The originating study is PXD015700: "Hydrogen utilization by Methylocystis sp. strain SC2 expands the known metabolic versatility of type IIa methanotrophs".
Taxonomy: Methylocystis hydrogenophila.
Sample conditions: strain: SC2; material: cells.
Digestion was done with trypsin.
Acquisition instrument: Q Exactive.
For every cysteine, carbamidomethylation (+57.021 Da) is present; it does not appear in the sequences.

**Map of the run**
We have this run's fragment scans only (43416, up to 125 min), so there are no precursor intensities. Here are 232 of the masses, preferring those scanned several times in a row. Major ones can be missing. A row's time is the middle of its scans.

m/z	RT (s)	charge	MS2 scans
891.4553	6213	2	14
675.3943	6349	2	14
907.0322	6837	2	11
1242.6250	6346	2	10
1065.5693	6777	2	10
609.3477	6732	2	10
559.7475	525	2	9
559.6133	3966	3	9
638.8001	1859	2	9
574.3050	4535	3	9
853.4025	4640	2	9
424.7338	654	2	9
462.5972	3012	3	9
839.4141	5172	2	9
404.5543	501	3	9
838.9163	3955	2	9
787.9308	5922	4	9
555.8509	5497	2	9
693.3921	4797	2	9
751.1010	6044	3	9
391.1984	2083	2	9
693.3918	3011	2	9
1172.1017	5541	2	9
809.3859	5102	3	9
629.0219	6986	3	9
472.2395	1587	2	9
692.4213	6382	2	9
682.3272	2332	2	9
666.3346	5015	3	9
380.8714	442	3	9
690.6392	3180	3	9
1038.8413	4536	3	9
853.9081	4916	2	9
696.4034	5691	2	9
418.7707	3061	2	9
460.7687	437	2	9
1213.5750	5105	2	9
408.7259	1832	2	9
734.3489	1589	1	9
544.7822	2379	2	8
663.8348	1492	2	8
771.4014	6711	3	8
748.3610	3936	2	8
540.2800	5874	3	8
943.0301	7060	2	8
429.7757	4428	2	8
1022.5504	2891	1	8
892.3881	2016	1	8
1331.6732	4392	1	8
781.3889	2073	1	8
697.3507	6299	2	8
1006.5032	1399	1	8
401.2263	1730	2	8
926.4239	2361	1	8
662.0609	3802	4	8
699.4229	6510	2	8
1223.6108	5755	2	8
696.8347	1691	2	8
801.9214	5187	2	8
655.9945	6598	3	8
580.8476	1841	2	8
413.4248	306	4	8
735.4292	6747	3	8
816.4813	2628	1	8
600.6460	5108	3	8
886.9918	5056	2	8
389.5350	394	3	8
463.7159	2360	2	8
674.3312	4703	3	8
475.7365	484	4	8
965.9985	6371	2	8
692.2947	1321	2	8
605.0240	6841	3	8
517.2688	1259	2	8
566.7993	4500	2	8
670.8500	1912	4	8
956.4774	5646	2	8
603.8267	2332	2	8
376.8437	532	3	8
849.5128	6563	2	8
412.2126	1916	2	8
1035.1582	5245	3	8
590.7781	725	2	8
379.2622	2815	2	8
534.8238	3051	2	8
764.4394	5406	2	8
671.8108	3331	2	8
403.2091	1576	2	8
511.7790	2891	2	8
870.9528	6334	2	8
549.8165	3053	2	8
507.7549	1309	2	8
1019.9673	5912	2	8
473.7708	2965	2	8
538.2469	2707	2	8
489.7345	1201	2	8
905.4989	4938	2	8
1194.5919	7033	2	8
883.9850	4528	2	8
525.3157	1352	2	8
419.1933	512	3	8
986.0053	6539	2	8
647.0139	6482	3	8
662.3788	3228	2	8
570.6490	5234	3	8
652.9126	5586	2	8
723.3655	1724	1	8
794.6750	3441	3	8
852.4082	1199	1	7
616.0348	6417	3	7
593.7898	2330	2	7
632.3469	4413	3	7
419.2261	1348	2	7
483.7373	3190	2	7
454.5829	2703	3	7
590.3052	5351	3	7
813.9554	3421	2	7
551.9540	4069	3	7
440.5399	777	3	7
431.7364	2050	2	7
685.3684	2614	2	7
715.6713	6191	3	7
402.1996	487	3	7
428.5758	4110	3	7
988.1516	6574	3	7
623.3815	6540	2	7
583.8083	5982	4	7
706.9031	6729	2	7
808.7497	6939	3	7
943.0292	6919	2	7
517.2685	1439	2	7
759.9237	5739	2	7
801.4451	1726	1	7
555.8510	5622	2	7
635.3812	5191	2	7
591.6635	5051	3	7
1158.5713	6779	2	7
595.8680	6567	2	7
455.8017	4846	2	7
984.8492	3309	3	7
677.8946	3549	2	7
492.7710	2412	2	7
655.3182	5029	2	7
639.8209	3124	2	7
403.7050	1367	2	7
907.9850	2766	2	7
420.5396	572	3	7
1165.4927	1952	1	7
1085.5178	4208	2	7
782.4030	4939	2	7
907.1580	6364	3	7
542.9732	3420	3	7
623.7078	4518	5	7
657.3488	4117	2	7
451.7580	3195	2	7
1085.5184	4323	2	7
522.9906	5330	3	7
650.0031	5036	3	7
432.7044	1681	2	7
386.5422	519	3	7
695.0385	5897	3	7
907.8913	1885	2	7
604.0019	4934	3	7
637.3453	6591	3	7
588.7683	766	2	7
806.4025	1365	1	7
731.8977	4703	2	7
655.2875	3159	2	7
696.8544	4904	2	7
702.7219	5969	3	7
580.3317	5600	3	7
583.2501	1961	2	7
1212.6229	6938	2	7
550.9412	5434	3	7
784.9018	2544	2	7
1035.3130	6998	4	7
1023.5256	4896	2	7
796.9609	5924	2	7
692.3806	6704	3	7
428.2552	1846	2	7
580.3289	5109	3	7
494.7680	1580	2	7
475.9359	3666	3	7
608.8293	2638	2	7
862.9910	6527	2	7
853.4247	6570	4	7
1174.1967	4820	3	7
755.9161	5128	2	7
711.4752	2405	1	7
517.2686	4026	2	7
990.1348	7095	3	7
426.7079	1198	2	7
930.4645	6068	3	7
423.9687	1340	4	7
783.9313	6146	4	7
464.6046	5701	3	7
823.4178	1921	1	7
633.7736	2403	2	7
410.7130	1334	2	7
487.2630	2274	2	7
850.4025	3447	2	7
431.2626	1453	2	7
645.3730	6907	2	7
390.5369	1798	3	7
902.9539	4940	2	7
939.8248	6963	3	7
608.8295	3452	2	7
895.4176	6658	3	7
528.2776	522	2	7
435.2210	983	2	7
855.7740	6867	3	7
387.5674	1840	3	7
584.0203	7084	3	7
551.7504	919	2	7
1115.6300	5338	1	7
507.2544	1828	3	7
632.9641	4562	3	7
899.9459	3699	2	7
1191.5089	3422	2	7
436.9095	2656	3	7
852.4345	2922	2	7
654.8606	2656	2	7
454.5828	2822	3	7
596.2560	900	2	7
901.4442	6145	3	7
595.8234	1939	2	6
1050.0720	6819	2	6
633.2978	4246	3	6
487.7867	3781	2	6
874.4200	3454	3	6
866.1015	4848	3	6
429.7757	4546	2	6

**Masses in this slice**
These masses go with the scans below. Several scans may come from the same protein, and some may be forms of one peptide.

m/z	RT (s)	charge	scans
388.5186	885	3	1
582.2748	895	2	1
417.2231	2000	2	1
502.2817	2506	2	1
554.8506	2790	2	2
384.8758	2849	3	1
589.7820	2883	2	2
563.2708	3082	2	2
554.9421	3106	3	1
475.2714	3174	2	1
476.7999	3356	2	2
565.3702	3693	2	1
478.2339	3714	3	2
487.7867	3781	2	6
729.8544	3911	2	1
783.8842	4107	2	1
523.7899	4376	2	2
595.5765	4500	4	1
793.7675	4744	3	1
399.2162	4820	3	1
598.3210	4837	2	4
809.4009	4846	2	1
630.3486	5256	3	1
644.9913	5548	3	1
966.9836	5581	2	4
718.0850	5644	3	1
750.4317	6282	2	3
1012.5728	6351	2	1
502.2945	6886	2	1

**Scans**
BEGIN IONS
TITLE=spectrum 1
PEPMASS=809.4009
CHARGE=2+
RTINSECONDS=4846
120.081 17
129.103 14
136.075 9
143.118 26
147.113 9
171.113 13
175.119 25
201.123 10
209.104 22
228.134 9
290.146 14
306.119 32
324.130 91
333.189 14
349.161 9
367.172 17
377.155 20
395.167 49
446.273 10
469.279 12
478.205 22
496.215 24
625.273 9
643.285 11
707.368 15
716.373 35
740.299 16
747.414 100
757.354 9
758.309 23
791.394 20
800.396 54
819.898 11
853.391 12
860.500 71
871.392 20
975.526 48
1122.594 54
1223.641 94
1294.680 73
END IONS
First choice: EGHATFDLPGFIASR (0.99)
Source protein: Purine nucleoside phosphorylase (pgeF, A0ABX6EKB2, Methylocystis rosea)
Peak annotations: 175.119 (y1), 333.189 (y3), 446.273 (y4), 747.414 (y7), 860.500 (y8), 975.526 (y9), 1122.594 (y10), 1223.641 (y11), 1294.680 (y12), 716.373 (y13++), 324.130 (b3), 395.167 (b4), 496.215 (b5), 643.285 (b6), 758.309 (b7), 871.392 (b8), 707.368 (y13-H2O++), 306.119 (b3-H2O), 377.155 (b4-H2O), 478.205 (b5-H2O), 625.273 (b6-H2O), 740.299 (b7-H2O), 853.391 (b8-H2O), 367.172 (a4), 800.396 (p-H2O++), 209.104 (internal-HA), 120.081 (imm F)

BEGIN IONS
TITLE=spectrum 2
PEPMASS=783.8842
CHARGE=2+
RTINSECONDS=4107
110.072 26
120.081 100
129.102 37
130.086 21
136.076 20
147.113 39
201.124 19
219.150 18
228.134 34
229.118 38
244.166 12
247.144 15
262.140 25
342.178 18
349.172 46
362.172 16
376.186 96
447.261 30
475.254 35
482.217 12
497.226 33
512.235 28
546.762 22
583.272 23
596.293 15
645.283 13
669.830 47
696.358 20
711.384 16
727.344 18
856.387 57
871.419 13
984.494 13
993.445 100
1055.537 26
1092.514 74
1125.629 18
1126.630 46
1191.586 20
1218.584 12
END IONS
First choice: LDFVVHCLAYSDK (0.60); alternatively IDFVVHCLAYSDK (0.35)
I/L variants: identical fragment masses.
Source protein: Enoyl-[acyl-carrier-protein] reductase [NADH] (fabI, A0A3G8M8Y2, Methylocystis rosea)
Peak annotations for the first candidate: 147.113 (y1), 262.140 (y2), 349.172 (y3), 512.235 (y4), 583.272 (y5), 696.358 (y6), 856.387 (y7), 993.445 (y8), 497.226 (y8++), 1092.514 (y9), 546.762 (y9++), 1191.586 (y10), 596.293 (y10++), 669.830 (y11++), 727.344 (y12++), 229.118 (b2), 376.186 (b3), 475.254 (b4), 711.384 (b6), 871.419 (b7), 984.494 (b8), 1055.537 (b9), 1218.584 (b10), 129.102 (y1-H2O), 130.086 (y1-NH3), 201.124 (a2), 447.261 (a4), 219.150 (internal-FV-CO), 247.144 (internal-FV), 362.172 (internal-DFV), 482.217 (internal-HCLA), 110.072 (imm H), 120.081 (imm F), 136.076 (imm Y)

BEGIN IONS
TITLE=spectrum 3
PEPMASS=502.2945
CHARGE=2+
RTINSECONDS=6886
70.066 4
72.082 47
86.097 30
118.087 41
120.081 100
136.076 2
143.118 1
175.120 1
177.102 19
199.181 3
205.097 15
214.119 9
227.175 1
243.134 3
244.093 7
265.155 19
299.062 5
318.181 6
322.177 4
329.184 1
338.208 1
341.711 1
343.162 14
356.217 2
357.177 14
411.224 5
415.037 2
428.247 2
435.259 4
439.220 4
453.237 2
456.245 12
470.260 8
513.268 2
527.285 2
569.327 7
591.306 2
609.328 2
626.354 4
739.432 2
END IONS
First choice: VNELILGFV (0.99)
Source protein: Alpha/beta hydrolase (F7D13_14885, A0ABX6ELH1, Methylocystis rosea)
Peak annotations: 118.087 (y1), 265.155 (y2), 322.177 (y3), 435.259 (y4), 214.119 (b2), 343.162 (b3), 456.245 (b4), 569.327 (b5), 739.432 (b7), 439.220 (b4-NH3), 428.247 (a4), 177.102 (internal-GF-CO), 199.181 (internal-LI-CO), 205.097 (internal-GF), 227.175 (internal-LI), 243.134 (internal-EL), 244.093 (internal-NE), 318.181 (internal-LGF), 338.208 (internal-ELI-H2O), 356.217 (internal-ELI), 357.177 (internal-NEL), 470.260 (internal-NELI), 72.082 (imm V), 86.097 (imm L/I), 120.081 (imm F)

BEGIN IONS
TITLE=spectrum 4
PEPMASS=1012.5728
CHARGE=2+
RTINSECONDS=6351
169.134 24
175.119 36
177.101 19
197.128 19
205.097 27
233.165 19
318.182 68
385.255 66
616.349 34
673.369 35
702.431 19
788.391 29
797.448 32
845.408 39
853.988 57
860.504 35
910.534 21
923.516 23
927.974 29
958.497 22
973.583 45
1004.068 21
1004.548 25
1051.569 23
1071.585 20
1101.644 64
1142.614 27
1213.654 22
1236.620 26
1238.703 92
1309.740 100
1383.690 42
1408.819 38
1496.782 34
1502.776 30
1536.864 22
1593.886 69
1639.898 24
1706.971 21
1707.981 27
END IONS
First choice: GFILGGAVAHQLSAGFIPIR (0.99)
Source protein: Adenine phosphoribosyltransferase (apt, A0A3G8M7W8, Methylocystis rosea)
Peak annotations: 175.119 (y1), 385.255 (y3), 702.431 (y6), 860.504 (y8), 973.583 (y9), 1101.644 (y10), 1238.703 (y11), 1309.740 (y12), 1408.819 (y13), 1536.864 (y15), 1593.886 (y16), 797.448 (y16++), 1706.971 (y17), 853.988 (y17++), 910.534 (y18++), 205.097 (b2), 318.182 (b3), 616.349 (b7), 923.516 (b10), 1051.569 (b11), 1639.898 (b17), 177.101 (a2), 1004.068 (p-NH3++), 1707.981 (y17 isotope)
Likely interfering peptide: AVPVGEGAMAALLGADLDQAR, charge 2, m/z 1013.02; its peaks: 788.391 (y7), 845.408 (y8), 958.497 (y9), 1071.585 (y10), 1142.614 (y11), 1213.654 (y12)

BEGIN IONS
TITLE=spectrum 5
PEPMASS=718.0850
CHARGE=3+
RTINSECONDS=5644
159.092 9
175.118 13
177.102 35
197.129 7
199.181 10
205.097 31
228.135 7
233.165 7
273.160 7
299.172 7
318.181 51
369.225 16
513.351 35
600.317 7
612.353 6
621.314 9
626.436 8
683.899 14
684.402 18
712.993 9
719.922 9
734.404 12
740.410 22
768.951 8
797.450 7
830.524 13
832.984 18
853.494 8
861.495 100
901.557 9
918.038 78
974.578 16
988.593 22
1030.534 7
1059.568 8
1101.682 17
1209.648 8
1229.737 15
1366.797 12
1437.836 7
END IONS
Relative to scan 4, the neutral mass is about 128.10 Da heavier. The peaks in common include that scan's b2 and b3. Moved by the same mass: that scan's y3 to 513.351 (y4 here), y6 to 830.524 (y7 here), y8 to 988.593 (y9 here), y9 to 1101.682 (y10 here), y10 to 1229.737 (y11 here).
First choice: GFILGGAVAHQLSAGFIPIRK (0.99)
Source protein: Adenine phosphoribosyltransferase (apt, A0A3G8M7W8, Methylocystis rosea)
Peak annotations: 513.351 (y4), 626.436 (y5), 830.524 (y7), 901.557 (y8), 988.593 (y9), 1101.682 (y10), 1229.737 (y11), 1366.797 (y12), 683.899 (y12++), 1437.836 (y13), 768.951 (y14++), 832.984 (y16++), 861.495 (y17++), 918.038 (y18++), 974.578 (y19++), 205.097 (b2), 318.181 (b3), 177.102 (a2), 228.135 (internal-LGG), 299.172 (internal-LGGA), 684.402 (y12++ isotope)

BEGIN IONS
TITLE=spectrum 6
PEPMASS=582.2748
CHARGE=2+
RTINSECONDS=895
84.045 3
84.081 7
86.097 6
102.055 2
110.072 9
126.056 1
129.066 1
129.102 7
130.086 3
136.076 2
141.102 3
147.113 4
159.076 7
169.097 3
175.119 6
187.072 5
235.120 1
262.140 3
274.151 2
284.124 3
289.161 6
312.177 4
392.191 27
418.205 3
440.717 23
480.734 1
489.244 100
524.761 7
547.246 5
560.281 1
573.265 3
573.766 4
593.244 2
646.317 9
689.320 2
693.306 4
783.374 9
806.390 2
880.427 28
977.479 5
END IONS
First choice: DAPPHVEENR (0.99)
Source protein: Purine nucleoside phosphorylase (pgeF, A0ABX6EKB2, Methylocystis rosea)
Peak annotations: 175.119 (y1), 289.161 (y2), 418.205 (y3), 547.246 (y4), 646.317 (y5), 783.374 (y6), 392.191 (y6++), 880.427 (y7), 440.717 (y7++), 977.479 (y8), 489.244 (y8++), 524.761 (y9++), 187.072 (b2), 284.124 (b3), 480.734 (y8-NH3++), 159.076 (a2), 573.265 (p-H2O++), 573.766 (p-NH3++), 141.102 (internal-AP-CO), 169.097 (internal-AP), 235.120 (internal-PH), 560.281 (internal-PPHVE), 689.320 (internal-PPHVEE), 84.045 (imm E-H2O), 102.055 (imm E), 110.072 (imm H)

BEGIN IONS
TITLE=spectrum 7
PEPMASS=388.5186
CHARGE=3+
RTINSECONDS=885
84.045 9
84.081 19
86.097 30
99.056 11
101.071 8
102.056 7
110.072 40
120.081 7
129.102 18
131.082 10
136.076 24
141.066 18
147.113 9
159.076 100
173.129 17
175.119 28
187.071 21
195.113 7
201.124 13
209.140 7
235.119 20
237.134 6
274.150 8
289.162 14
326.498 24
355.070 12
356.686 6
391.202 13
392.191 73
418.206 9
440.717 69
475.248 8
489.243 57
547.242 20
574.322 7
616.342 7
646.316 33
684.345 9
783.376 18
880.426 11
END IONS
Same neutral mass as scan 6, at another charge and at about the same time. Recurring here: that scan's y3, y4, y5, y6, y6++, y7, y7++ and y8++.
First choice: DAPPHVEENR (0.99)
Source protein: Purine nucleoside phosphorylase (pgeF, A0ABX6EKB2, Methylocystis rosea)
Peak annotations: 175.119 (y1), 289.162 (y2), 418.206 (y3), 547.242 (y4), 646.316 (y5), 783.376 (y6), 392.191 (y6++), 880.426 (y7), 440.717 (y7++), 489.243 (y8++), 326.498 (y8+++), 187.071 (b2), 159.076 (a2), 195.113 (internal-PP), 209.140 (internal-HV-CO), 235.119 (internal-PH), 237.134 (internal-HV), 84.045 (imm E-H2O), 102.056 (imm E), 110.072 (imm H)

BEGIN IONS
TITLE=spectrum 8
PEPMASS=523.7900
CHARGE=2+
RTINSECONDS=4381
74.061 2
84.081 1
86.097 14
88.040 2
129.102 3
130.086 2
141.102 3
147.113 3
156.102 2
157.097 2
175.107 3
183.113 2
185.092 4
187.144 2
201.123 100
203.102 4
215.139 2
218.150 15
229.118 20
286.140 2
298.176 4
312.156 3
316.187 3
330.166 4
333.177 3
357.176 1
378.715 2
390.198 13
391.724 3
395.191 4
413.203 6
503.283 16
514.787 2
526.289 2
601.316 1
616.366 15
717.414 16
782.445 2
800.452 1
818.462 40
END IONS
First choice: DITTLLGDAK (0.99)
Source protein: Adenine phosphoribosyltransferase (apt, A0A3G8M7W8, Methylocystis rosea)
Peak annotations: 147.113 (y1), 218.150 (y2), 333.177 (y3), 390.198 (y4), 503.283 (y5), 616.366 (y6), 717.414 (y7), 818.462 (y8), 229.118 (b2), 330.166 (b3), 129.102 (y1-H2O), 130.086 (y1-NH3), 800.452 (y8-H2O), 312.156 (b3-H2O), 413.203 (b4-H2O), 526.289 (b5-H2O), 88.040 (a1), 201.123 (a2), 514.787 (p-H2O++), 175.107 (internal-TT-CO), 185.092 (internal-TT-H2O), 187.144 (internal-IT-CO), 203.102 (internal-TT), 215.139 (internal-IT), 286.140 (internal-LGD), 298.176 (internal-ITT-H2O), 316.187 (internal-ITT), 357.176 (internal-LGDA), 74.061 (imm T), 84.081 (imm K-NH3), 86.097 (imm L/I)

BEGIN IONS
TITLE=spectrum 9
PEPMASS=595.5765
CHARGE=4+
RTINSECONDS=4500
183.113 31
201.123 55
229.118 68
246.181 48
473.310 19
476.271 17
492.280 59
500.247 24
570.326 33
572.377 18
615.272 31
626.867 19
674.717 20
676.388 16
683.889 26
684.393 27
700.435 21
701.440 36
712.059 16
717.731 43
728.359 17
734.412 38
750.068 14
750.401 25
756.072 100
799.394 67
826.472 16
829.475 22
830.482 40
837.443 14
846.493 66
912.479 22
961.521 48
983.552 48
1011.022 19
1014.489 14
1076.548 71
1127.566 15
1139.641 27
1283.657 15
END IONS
First choice: LDEVRDALTNIGVHGLTVTEVK (0.99)
Source protein: Nitrogen regulatory protein P-II (glnK_1, A0A9W6LRZ1, Methylocystis echinoides)
Peak annotations: 246.181 (y2), 476.271 (y4), 676.388 (y6), 846.493 (y8), 983.552 (y9), 492.280 (y9++), 1139.641 (y11), 570.326 (y11++), 626.867 (y12++), 683.889 (y13++), 734.412 (y14++), 826.472 (y16++), 674.717 (y19+++), 717.731 (y20+++), 756.072 (y21+++), 229.118 (b2), 728.359 (b6), 799.394 (b7), 912.479 (b8), 1127.566 (b10), 829.475 (y8-NH3), 201.123 (a2), 500.247 (internal-DEVR), 684.393 (y13++ isotope)

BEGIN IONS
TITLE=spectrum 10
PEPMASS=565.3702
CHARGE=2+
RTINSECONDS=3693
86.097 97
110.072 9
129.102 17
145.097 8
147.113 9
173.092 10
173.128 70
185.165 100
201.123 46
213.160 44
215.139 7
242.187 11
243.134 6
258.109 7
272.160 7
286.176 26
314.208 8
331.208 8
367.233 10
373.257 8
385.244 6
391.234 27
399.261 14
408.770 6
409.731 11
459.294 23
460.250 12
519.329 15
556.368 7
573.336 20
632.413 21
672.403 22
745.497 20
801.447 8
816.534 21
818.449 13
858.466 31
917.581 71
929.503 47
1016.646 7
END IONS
First choice: IVTAIIKPFK (0.99)
Source protein: Nitrogen regulatory protein P-II (glnK_1, A0A9W6LRZ1, Methylocystis echinoides)
Peak annotations: 147.113 (y1), 391.234 (y3), 519.329 (y4), 632.413 (y5), 745.497 (y6), 816.534 (y7), 408.770 (y7++), 917.581 (y8), 459.294 (y8++), 1016.646 (y9), 213.160 (b2), 314.208 (b3), 385.244 (b4), 129.102 (y1-H2O), 367.233 (b4-H2O), 185.165 (a2), 556.368 (p-H2O++), 145.097 (internal-TA-CO), 173.092 (internal-TA), 173.128 (internal-VT-CO), 201.123 (internal-VT), 242.187 (internal-IK), 272.160 (internal-VTA), 286.176 (internal-TAI), 399.261 (internal-TAII), 86.097 (imm L/I)

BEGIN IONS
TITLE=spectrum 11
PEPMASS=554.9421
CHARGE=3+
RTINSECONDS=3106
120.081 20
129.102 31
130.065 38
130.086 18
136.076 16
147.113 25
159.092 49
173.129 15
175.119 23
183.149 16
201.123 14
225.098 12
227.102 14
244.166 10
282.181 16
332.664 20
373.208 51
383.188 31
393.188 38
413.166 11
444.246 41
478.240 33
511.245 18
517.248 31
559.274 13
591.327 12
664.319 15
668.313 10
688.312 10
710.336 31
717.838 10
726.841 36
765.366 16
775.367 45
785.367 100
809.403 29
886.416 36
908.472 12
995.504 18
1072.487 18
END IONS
First choice: LPGVSHWTPEDAPEK (0.99)
Source protein: Alpha/beta hydrolase (F7D13_14885, A0ABX6ELH1, Methylocystis rosea)
Peak annotations: 147.113 (y1), 373.208 (y3), 444.246 (y4), 559.274 (y5), 688.312 (y6), 785.367 (y7), 393.188 (y7++), 886.416 (y8), 1072.487 (y9), 726.841 (y13++), 775.367 (y14++), 517.248 (y14+++), 591.327 (b6), 129.102 (y1-H2O), 130.086 (y1-NH3), 717.838 (y13-H2O++), 183.149 (a2), 225.098 (internal-SH), 227.102 (internal-PE), 413.166 (internal-PEDA), 478.240 (internal-PGVSH), 664.319 (internal-PGVSHW), 159.092 (imm W)
Likely interfering peptide: ISVVGYEDVK, charge 2, m/z 554.80; its peaks: 201.123 (b2), 710.336 (y6), 809.403 (y7), 908.472 (y8), 995.504 (y9)

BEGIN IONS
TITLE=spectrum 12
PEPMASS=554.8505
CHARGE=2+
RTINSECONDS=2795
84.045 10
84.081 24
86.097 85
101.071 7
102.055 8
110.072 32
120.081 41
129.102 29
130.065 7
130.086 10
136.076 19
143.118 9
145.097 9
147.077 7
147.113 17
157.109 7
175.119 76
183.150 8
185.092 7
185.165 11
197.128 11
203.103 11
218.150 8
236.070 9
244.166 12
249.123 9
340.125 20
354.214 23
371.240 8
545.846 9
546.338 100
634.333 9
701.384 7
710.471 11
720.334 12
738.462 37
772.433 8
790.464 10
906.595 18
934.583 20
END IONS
First choice: RLQALGVPVR (0.60); alternatively another sequence or form (0.40)
Source protein: Adenine phosphoribosyltransferase (apt, A0A3G8M7W8, Methylocystis rosea), if the peptide is right
Peak annotations: 175.119 (y1), 371.240 (y3), 738.462 (b7), 934.583 (b9), 157.109 (y1-H2O), 354.214 (y3-NH3), 710.471 (a7), 545.846 (p-H2O++), 546.338 (p-NH3++), 197.128 (internal-VP), 84.045 (imm Q-NH3), 86.097 (imm L/I), 101.071 (imm Q)

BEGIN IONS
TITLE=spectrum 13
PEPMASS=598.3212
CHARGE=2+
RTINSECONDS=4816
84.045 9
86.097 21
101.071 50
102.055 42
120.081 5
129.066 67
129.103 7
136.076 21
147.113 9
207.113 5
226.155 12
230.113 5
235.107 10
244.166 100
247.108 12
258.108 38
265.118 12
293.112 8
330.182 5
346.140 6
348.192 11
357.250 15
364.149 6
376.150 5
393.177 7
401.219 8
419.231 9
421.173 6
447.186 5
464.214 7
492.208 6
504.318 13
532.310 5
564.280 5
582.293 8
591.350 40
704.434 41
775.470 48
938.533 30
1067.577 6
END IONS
First choice: GAEYAISFLPK (0.99)
Source protein: Nitrogen regulatory protein P-II (glnK_1, A0A9W6LRZ1, Methylocystis echinoides)
Peak annotations: 147.113 (y1), 244.166 (y2), 357.250 (y3), 504.318 (y4), 591.350 (y5), 704.434 (y6), 775.470 (y7), 938.533 (y8), 1067.577 (y9), 129.066 (b2), 258.108 (b3), 421.173 (b4), 492.208 (b5), 129.103 (y1-H2O), 226.155 (y2-H2O), 101.071 (a2), 230.113 (a3), 393.177 (a4), 464.214 (a5), 207.113 (internal-YA-CO), 235.107 (internal-YA), 265.118 (internal-EY-CO), 293.112 (internal-EY), 346.140 (internal-AEY-H2O), 348.192 (internal-YAI), 364.149 (internal-AEY), 419.231 (internal-AISF), 84.045 (imm E-H2O), 86.097 (imm L/I), 102.055 (imm E), 120.081 (imm F), 136.076 (imm Y)

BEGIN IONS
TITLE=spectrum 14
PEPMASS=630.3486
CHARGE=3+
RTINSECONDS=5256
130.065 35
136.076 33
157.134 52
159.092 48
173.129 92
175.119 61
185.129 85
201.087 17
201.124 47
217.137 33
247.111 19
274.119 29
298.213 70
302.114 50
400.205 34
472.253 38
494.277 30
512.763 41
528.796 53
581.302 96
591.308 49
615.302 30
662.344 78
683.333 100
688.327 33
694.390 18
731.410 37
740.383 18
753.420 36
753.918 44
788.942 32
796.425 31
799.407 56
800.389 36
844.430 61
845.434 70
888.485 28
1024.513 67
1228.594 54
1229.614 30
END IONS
First choice: LALLLHGFPQHAVMWR (0.99)
Source protein: Alpha/beta hydrolase (F7D13_14885, A0ABX6ELH1, Methylocystis rosea)
Peak annotations: 175.119 (y1), 591.308 (y4), 662.344 (y5), 799.407 (y6), 400.205 (y6++), 1024.513 (y8), 512.763 (y8++), 1228.594 (y10), 683.333 (y11++), 796.425 (y13++), 888.485 (y15++), 185.129 (b2), 298.213 (b3), 157.134 (a2), 159.092 (imm W)

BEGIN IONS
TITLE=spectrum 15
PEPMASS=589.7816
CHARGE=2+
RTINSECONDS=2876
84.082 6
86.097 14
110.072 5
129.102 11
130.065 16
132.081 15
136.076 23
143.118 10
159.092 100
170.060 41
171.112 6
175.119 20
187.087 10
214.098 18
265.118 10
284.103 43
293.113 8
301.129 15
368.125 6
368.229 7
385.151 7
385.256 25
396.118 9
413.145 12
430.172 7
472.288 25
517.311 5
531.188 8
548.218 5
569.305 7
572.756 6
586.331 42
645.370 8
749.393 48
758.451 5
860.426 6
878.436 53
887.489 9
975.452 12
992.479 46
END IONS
First choice: WNEYNSPLR (0.99)
Source protein: Enoyl-[acyl-carrier-protein] reductase [NADH] (fabI, A0A3G8M8Y2, Methylocystis rosea)
Peak annotations: 175.119 (y1), 385.256 (y3), 472.288 (y4), 586.331 (y5), 749.393 (y6), 878.436 (y7), 992.479 (y8), 301.129 (b2), 430.172 (b3), 368.229 (y3-NH3), 569.305 (y5-NH3), 860.426 (y7-H2O), 975.452 (y8-NH3), 284.103 (b2-NH3), 413.145 (b3-NH3), 265.118 (internal-EY-CO), 293.113 (internal-EY), 86.097 (imm L/I), 136.076 (imm Y), 159.092 (imm W)

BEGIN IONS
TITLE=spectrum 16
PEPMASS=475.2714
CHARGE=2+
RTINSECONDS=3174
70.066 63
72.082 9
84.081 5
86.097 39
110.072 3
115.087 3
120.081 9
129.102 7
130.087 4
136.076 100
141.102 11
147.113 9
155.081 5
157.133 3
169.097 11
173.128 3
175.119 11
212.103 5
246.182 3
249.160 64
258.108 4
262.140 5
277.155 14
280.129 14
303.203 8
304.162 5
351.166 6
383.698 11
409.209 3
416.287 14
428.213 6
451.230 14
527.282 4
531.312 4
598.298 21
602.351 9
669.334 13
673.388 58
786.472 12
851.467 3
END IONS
First choice: YLAADLGVK (0.99)
Source protein: Enoyl-[acyl-carrier-protein] reductase [NADH] (fabI, A0A3G8M8Y2, Methylocystis rosea)
Peak annotations: 147.113 (y1), 246.182 (y2), 303.203 (y3), 416.287 (y4), 531.312 (y5), 602.351 (y6), 673.388 (y7), 786.472 (y8), 277.155 (b2), 129.102 (y1-H2O), 130.087 (y1-NH3), 249.160 (a2), 258.108 (internal-AAD), 72.082 (imm V), 84.081 (imm K-NH3), 86.097 (imm L/I), 136.076 (imm Y)

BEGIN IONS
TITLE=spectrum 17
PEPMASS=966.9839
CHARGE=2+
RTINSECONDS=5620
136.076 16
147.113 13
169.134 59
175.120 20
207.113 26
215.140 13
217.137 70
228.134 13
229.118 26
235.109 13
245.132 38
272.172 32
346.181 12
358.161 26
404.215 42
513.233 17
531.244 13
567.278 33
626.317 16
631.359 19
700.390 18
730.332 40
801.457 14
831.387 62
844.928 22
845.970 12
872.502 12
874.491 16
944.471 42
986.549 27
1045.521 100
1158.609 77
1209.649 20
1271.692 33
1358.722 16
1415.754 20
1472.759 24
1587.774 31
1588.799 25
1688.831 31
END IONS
First choice: LMTDGGSLLTLTYYGAEK (0.99)
Source protein: Enoyl-[acyl-carrier-protein] reductase [NADH] (fabI, A0A3G8M8Y2, Methylocystis rosea)
Peak annotations: 147.113 (y1), 404.215 (y4), 567.278 (y5), 730.332 (y6), 831.387 (y7), 944.471 (y8), 1045.521 (y9), 1158.609 (y10), 1271.692 (y11), 1358.722 (y12), 1415.754 (y13), 1472.759 (y14), 1587.774 (y15), 1688.831 (y16), 844.928 (y16++), 245.132 (b2), 346.181 (b3), 217.137 (a2), 215.140 (internal-LT), 136.076 (imm Y)

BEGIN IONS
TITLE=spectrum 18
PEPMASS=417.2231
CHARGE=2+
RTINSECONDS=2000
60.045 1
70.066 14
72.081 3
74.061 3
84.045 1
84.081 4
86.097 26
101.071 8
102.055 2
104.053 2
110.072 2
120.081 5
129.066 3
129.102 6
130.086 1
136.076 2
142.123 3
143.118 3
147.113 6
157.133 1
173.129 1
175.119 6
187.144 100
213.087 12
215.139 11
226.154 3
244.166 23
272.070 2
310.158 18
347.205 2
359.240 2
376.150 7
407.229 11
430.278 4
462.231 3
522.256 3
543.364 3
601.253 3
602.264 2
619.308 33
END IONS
First choice: TIPDYPK (0.99)
Source protein: Adenine phosphoribosyltransferase (apt, A0A3G8M7W8, Methylocystis rosea)
Peak annotations: 147.113 (y1), 244.166 (y2), 407.229 (y3), 522.256 (y4), 619.308 (y5), 310.158 (y5++), 215.139 (b2), 129.102 (y1-H2O), 130.086 (y1-NH3), 226.154 (y2-H2O), 74.061 (a1), 187.144 (a2), 213.087 (internal-PD), 376.150 (internal-PDY), 70.066 (imm P), 84.081 (imm K-NH3), 86.097 (imm L/I), 136.076 (imm Y)

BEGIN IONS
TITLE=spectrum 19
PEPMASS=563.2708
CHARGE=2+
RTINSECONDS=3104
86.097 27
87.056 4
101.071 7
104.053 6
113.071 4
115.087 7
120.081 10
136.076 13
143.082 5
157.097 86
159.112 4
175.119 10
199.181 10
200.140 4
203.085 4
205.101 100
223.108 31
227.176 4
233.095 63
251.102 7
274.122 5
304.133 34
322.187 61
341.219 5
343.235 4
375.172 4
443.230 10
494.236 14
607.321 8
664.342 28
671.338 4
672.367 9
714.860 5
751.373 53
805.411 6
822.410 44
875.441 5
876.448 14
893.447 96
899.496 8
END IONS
First choice: TMAASGIGDFR (0.99)
Source protein: Enoyl-[acyl-carrier-protein] reductase [NADH] (fabI, A0A3G8M8Y2, Methylocystis rosea)
Peak annotations: 175.119 (y1), 322.187 (y2), 494.236 (y4), 607.321 (y5), 664.342 (y6), 751.373 (y7), 822.410 (y8), 893.447 (y9), 233.095 (b2), 304.133 (b3), 375.172 (b4), 875.441 (y9-H2O), 205.101 (a2), 115.087 (internal-AA-CO), 143.082 (internal-AA), 203.085 (internal-MA), 274.122 (internal-MAA), 86.097 (imm L/I), 104.053 (imm M), 120.081 (imm F)

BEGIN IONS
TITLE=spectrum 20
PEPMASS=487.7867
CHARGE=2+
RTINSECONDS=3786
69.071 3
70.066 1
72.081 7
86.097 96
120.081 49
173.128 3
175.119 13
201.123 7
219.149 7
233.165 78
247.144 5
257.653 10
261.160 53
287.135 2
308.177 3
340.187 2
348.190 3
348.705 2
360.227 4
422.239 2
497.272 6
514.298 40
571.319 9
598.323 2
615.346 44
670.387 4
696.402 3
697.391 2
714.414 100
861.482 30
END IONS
First choice: IFVTPLER (0.99)
Source protein: a variant or close relative of Nitrogen regulatory protein P-II (glnK_1, A0A9W6LRZ1, Methylocystis echinoides)
Peak annotations: 175.119 (y1), 514.298 (y4), 257.653 (y4++), 615.346 (y5), 308.177 (y5++), 714.414 (y6), 861.482 (y7), 261.160 (b2), 360.227 (b3), 287.135 (y2-NH3), 497.272 (y4-NH3), 598.323 (y5-NH3), 696.402 (y6-H2O), 697.391 (y6-NH3), 348.705 (y6-H2O++), 422.239 (y7-H2O++), 233.165 (a2), 173.128 (internal-VT-CO), 201.123 (internal-VT), 219.149 (internal-FV-CO), 247.144 (internal-FV), 340.187 (internal-PLE), 348.190 (internal-FVT), 70.066 (imm P), 72.081 (imm V), 86.097 (imm L/I), 120.081 (imm F)

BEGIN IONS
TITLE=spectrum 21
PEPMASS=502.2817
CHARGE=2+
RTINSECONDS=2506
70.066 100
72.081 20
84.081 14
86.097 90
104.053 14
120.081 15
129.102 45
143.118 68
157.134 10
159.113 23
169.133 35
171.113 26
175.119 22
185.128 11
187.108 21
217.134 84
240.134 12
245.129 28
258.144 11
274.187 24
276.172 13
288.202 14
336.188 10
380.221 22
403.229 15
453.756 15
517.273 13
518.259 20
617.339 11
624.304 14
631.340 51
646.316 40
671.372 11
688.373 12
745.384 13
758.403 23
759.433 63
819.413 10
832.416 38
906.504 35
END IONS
First choice: PFKLDEVR (0.99)
Source protein: Nitrogen regulatory protein P-II (glnK_1, A0A9W6LRZ1, Methylocystis echinoides)
Peak annotations: 175.119 (y1), 274.187 (y2), 403.229 (y3), 518.259 (y4), 631.340 (y5), 759.433 (y6), 380.221 (y6++), 906.504 (y7), 453.756 (y7++), 245.129 (b2), 217.134 (a2), 276.172 (internal-FK), 70.066 (imm P), 72.081 (imm V), 84.081 (imm K-NH3), 86.097 (imm L/I), 120.081 (imm F)

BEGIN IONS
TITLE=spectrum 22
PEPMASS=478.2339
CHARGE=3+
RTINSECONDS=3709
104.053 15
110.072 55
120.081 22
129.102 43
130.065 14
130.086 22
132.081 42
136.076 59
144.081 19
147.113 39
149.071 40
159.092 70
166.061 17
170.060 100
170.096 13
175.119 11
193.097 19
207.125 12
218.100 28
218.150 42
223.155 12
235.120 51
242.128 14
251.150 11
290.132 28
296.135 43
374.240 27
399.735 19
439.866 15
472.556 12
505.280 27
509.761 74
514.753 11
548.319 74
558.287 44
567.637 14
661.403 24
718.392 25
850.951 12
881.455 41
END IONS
First choice: WMPHYNVMGVAK (0.99)
Source protein: Enoyl-[acyl-carrier-protein] reductase [NADH] (fabI, A0A3G8M8Y2, Methylocystis rosea)
Peak annotations: 147.113 (y1), 218.150 (y2), 374.240 (y4), 505.280 (y5), 718.392 (y7), 881.455 (y8), 509.761 (y9++), 558.287 (y10++), 129.102 (y1-H2O), 130.086 (y1-NH3), 290.132 (a2), 472.556 (p-NH3+++), 207.125 (internal-PH-CO), 235.120 (internal-PH), 104.053 (imm M), 110.072 (imm H), 136.076 (imm Y), 159.092 (imm W)

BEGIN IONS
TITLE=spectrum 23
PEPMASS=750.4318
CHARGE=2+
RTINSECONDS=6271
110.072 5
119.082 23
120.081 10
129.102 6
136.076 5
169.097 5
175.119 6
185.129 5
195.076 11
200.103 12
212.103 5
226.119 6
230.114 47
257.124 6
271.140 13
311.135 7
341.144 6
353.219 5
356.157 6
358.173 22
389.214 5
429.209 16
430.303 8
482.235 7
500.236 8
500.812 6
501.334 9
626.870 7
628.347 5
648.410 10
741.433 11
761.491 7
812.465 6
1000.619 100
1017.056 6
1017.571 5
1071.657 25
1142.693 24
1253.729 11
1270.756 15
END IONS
First choice: TQQAAPAALFAGLLK (0.99)
Source protein: Enoyl-[acyl-carrier-protein] reductase [NADH] (fabI, A0A3G8M8Y2, Methylocystis rosea)
Peak annotations: 430.303 (y4), 501.334 (y5), 648.410 (y6), 761.491 (y7), 1000.619 (y10), 500.812 (y10++), 1071.657 (y11), 1142.693 (y12), 1270.756 (y13), 230.114 (b2), 358.173 (b3), 429.209 (b4), 129.102 (y1-H2O), 1253.729 (y13-NH3), 212.103 (b2-H2O), 341.144 (b3-NH3), 482.235 (b5-H2O), 741.433 (p-H2O++), 169.097 (internal-AP), 185.129 (internal-AL), 200.103 (internal-QA), 257.124 (internal-QQ), 271.140 (internal-QAA), 353.219 (internal-PAAL), 120.081 (imm F)

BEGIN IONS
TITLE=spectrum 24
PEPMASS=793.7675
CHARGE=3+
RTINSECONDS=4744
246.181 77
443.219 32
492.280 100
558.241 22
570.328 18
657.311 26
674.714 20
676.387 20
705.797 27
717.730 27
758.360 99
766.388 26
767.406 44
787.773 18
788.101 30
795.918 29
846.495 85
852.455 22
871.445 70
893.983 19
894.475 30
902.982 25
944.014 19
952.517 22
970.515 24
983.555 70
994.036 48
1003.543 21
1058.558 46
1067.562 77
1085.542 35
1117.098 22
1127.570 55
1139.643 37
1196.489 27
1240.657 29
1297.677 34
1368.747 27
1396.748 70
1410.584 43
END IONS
Same neutral mass as scan 9, in a different charge state, but 4 min later. Recurring here: scan 9's y6, y8, y9, y9++, y11, y11++, y19+++ and y20+++.
First choice: LDEVRDALTNIGVHGLTVTEVK (0.99)
Source protein: Nitrogen regulatory protein P-II (glnK_1, A0A9W6LRZ1, Methylocystis echinoides)
Peak annotations: 246.181 (y2), 676.387 (y6), 846.495 (y8), 983.555 (y9), 492.280 (y9++), 1139.643 (y11), 570.328 (y11++), 674.714 (y19+++), 717.730 (y20+++), 1127.570 (b10), 1240.657 (b11), 1297.677 (b12), 1396.748 (b13), 767.406 (b14++), 795.918 (b15++), 852.455 (b16++), 902.982 (b17++), 952.517 (b18++), 1067.562 (b20++), 1117.098 (b21++), 894.475 (b8-H2O), 893.983 (b17-H2O++), 994.036 (b19-H2O++), 1058.558 (b20-H2O++), 1368.747 (a13), 787.773 (p-H2O+++), 788.101 (p-NH3+++)

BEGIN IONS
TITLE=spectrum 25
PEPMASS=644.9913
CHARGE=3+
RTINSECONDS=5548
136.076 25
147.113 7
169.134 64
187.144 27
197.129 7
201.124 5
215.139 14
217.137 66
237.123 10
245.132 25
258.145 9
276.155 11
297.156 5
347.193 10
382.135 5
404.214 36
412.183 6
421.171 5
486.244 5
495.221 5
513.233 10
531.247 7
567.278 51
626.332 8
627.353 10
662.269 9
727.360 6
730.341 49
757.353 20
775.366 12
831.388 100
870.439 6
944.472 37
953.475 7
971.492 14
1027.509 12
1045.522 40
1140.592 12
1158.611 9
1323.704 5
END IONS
The same neutral mass as scan 17, in a different charge state. Shared peaks include scan 17's y1, y4, y5, y6, y7, y8, y9 and y10.
First choice: LMTDGGSLLTLTYYGAEK (0.99)
Source protein: Enoyl-[acyl-carrier-protein] reductase [NADH] (fabI, A0A3G8M8Y2, Methylocystis rosea)
Peak annotations: 147.113 (y1), 276.155 (y2), 347.193 (y3), 404.214 (y4), 567.278 (y5), 730.341 (y6), 831.388 (y7), 944.472 (y8), 1045.522 (y9), 1158.611 (y10), 245.132 (b2), 775.366 (b8), 258.145 (y2-H2O), 1027.509 (y9-H2O), 1140.592 (y10-H2O), 757.353 (b8-H2O), 870.439 (b9-H2O), 971.492 (b10-H2O), 217.137 (a2), 187.144 (internal-LT-CO), 197.129 (internal-LT-H2O), 201.124 (internal-SL), 215.139 (internal-LT), 421.171 (internal-YGAE), 136.076 (imm Y)

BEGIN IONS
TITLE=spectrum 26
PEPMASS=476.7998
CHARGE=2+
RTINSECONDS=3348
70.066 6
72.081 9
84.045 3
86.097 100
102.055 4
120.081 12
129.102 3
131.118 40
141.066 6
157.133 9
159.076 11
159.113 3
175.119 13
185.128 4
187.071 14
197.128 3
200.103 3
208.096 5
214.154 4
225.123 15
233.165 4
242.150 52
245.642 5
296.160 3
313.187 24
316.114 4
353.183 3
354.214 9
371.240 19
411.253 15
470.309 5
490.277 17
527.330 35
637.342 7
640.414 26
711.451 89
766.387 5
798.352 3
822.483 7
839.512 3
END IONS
First choice: LQALGVPVR (0.99)
Source protein: Adenine phosphoribosyltransferase (apt, A0A3G8M7W8, Methylocystis rosea)
Peak annotations: 175.119 (y1), 371.240 (y3), 470.309 (y4), 527.330 (y5), 640.414 (y6), 711.451 (y7), 839.512 (y8), 242.150 (b2), 313.187 (b3), 354.214 (y3-NH3), 822.483 (y8-NH3), 225.123 (b2-NH3), 296.160 (b3-NH3), 214.154 (a2), 157.133 (internal-AL-CO), 185.128 (internal-AL), 197.128 (internal-VP), 200.103 (internal-QA), 70.066 (imm P), 72.081 (imm V), 84.045 (imm Q-NH3), 86.097 (imm L/I)

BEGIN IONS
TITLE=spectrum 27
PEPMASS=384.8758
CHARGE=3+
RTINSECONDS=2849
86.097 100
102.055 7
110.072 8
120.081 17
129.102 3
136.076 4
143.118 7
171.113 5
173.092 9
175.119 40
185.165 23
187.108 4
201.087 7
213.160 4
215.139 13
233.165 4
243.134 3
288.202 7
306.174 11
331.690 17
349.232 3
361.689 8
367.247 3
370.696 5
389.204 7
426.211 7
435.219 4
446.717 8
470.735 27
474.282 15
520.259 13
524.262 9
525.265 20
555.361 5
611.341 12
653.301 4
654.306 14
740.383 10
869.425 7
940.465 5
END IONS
First choice: IVAEEHWLR (0.99)
Source protein: ATP-binding cassette domain-containing protein (F7D13_11840, A0ABX6EIP7, Methylocystis rosea)
Peak annotations: 175.119 (y1), 288.202 (y2), 474.282 (y3), 611.341 (y4), 306.174 (y4++), 740.383 (y5), 370.696 (y5++), 869.425 (y6), 435.219 (y6++), 940.465 (y7), 470.735 (y7++), 213.160 (b2), 361.689 (y5-H2O++), 426.211 (y6-H2O++), 185.165 (a2), 143.118 (internal-VA-CO), 171.113 (internal-VA), 173.092 (internal-AE-CO), 201.087 (internal-AE), 86.097 (imm L/I), 102.055 (imm E), 110.072 (imm H)

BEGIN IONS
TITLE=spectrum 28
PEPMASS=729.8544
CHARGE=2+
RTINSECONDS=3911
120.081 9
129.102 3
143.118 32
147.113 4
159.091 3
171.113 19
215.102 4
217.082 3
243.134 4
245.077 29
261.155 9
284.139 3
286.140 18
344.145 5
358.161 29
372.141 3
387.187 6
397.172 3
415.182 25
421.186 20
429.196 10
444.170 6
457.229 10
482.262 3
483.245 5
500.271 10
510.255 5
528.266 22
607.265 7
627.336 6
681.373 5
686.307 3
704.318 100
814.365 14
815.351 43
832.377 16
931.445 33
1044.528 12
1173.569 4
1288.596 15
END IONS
First choice: AVDELVQPWCGGK (0.99)
Source protein: Adenine phosphoribosyltransferase (apt, A0A3G8M7W8, Methylocystis rosea)
Peak annotations: 147.113 (y1), 261.155 (y3), 421.186 (y4), 607.265 (y5), 704.318 (y6), 832.377 (y7), 931.445 (y8), 1044.528 (y9), 1173.569 (y10), 1288.596 (y11), 171.113 (b2), 286.140 (b3), 415.182 (b4), 528.266 (b5), 627.336 (b6), 129.102 (y1-H2O), 815.351 (y7-NH3), 397.172 (b4-H2O), 510.255 (b5-H2O), 143.118 (a2), 387.187 (a4), 500.271 (a5), 215.102 (internal-VD), 217.082 (internal-DE-CO), 243.134 (internal-EL), 245.077 (internal-DE), 284.139 (internal-PW), 344.145 (internal-VDE), 358.161 (internal-DEL), 444.170 (internal-PWC), 457.229 (internal-VDEL), 159.091 (imm W)

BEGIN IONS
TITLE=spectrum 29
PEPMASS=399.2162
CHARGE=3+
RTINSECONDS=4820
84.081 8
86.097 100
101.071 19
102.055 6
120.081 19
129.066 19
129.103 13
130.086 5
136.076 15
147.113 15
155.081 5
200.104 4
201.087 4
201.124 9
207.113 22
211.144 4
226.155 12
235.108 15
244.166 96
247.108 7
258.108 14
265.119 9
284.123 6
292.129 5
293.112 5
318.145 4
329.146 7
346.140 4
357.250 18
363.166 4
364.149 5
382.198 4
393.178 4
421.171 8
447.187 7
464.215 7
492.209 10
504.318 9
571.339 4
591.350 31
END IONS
The same neutral mass as scan 13, at another charge and at about the same time. Recurring here: that scan's b3, b4, b5, y1, y2, y3, y4 and y5.
First choice: GAEYAISFLPK (0.99)
Source protein: Nitrogen regulatory protein P-II (glnK_1, A0A9W6LRZ1, Methylocystis echinoides)
Peak annotations: 147.113 (y1), 244.166 (y2), 357.250 (y3), 504.318 (y4), 591.350 (y5), 129.066 (b2), 258.108 (b3), 421.171 (b4), 492.209 (b5), 129.103 (y1-H2O), 130.086 (y1-NH3), 226.155 (y2-H2O), 101.071 (a2), 393.178 (a4), 464.215 (a5), 201.087 (internal-AE), 201.124 (internal-IS), 207.113 (internal-YA-CO), 211.144 (internal-LP), 235.108 (internal-YA), 265.119 (internal-EY-CO), 293.112 (internal-EY), 346.140 (internal-AEY-H2O), 364.149 (internal-AEY), 84.081 (imm K-NH3), 86.097 (imm L/I), 102.055 (imm E), 120.081 (imm F), 136.076 (imm Y)

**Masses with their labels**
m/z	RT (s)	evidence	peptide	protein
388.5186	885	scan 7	DAPPHVEENR	pgeF
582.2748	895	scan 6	DAPPHVEENR	pgeF
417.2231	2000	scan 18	TIPDYPK	apt
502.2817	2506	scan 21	PFKLDEVR	Nitrogen regulatory protein P-II (A0A9W6LRZ1)
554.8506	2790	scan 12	RLQALGVPVR (uncertain)	apt, if the peptide is right
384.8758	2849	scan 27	IVAEEHWLR	ATP-binding cassette domain-containing protein (A0ABX6EIP7)
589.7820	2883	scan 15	WNEYNSPLR	fabI
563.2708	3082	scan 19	TMAASGIGDFR	fabI
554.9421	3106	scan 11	LPGVSHWTPEDAPEK	Alpha/beta hydrolase (A0ABX6ELH1)
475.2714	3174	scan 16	YLAADLGVK	fabI
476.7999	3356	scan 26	LQALGVPVR	apt
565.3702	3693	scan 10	IVTAIIKPFK	Nitrogen regulatory protein P-II (A0A9W6LRZ1)
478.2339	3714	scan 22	WMPHYNVMGVAK	fabI
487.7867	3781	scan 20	IFVTPLER	a variant or close relative of Nitrogen regulatory protein P-II (A0A9W6LRZ1)
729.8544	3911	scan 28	AVDELVQPWCGGK	apt
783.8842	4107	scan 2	LDFVVHCLAYSDK (I or L uncertain)	fabI
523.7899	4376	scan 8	DITTLLGDAK	apt
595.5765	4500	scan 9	LDEVRDALTNIGVHGLTVTEVK	Nitrogen regulatory protein P-II (A0A9W6LRZ1)
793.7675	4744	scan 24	LDEVRDALTNIGVHGLTVTEVK	Nitrogen regulatory protein P-II (A0A9W6LRZ1)
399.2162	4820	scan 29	GAEYAISFLPK	Nitrogen regulatory protein P-II (A0A9W6LRZ1)
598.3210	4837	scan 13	GAEYAISFLPK	Nitrogen regulatory protein P-II (A0A9W6LRZ1)
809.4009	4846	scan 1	EGHATFDLPGFIASR	pgeF
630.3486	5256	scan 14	LALLLHGFPQHAVMWR	Alpha/beta hydrolase (A0ABX6ELH1)
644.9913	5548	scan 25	LMTDGGSLLTLTYYGAEK	fabI
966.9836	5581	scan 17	LMTDGGSLLTLTYYGAEK	fabI
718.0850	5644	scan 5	GFILGGAVAHQLSAGFIPIRK	apt
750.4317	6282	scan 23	TQQAAPAALFAGLLK	fabI
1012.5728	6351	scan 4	GFILGGAVAHQLSAGFIPIR	apt
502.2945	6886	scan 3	VNELILGFV	Alpha/beta hydrolase (A0ABX6ELH1)

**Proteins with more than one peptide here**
- Scans 1, 6 and 7: 2 peptides of Purine nucleoside phosphorylase (pgeF, A0ABX6EKB2, Methylocystis rosea). These scans cover residues 45-54 and 198-212 of its 259 residues.
- Scans 2, 15, 16, 17, 19, 22, 23 and 25: 7 peptides of Enoyl-[acyl-carrier-protein] reductase [NADH] (fabI, A0A3G8M8Y2, Methylocystis rosea). These scans cover residues 2-16, 96-108, 144-173, 182-190, 204-214 and 219-227 of its 286 residues.
- Scans 3, 11 and 14: 3 peptides of Alpha/beta hydrolase (F7D13_14885, A0ABX6ELH1, Methylocystis rosea). These scans cover residues 34-49 and 269-292 of its 292 residues.
- Scans 4, 5, 8, 18, 26 and 28: 6 peptides of Adenine phosphoribosyltransferase (apt, A0A3G8M7W8, Methylocystis rosea). These scans cover residues 9-15, 22-31, 36-48, 59-79 and 159-167 of its 175 residues. Scan 12 may belong here too.
- Scans 9, 10, 13, 20, 21, 24 and 29: 5 peptides of Nitrogen regulatory protein P-II (glnK_1, A0A9W6LRZ1, Methylocystis echinoides) or of its close relatives.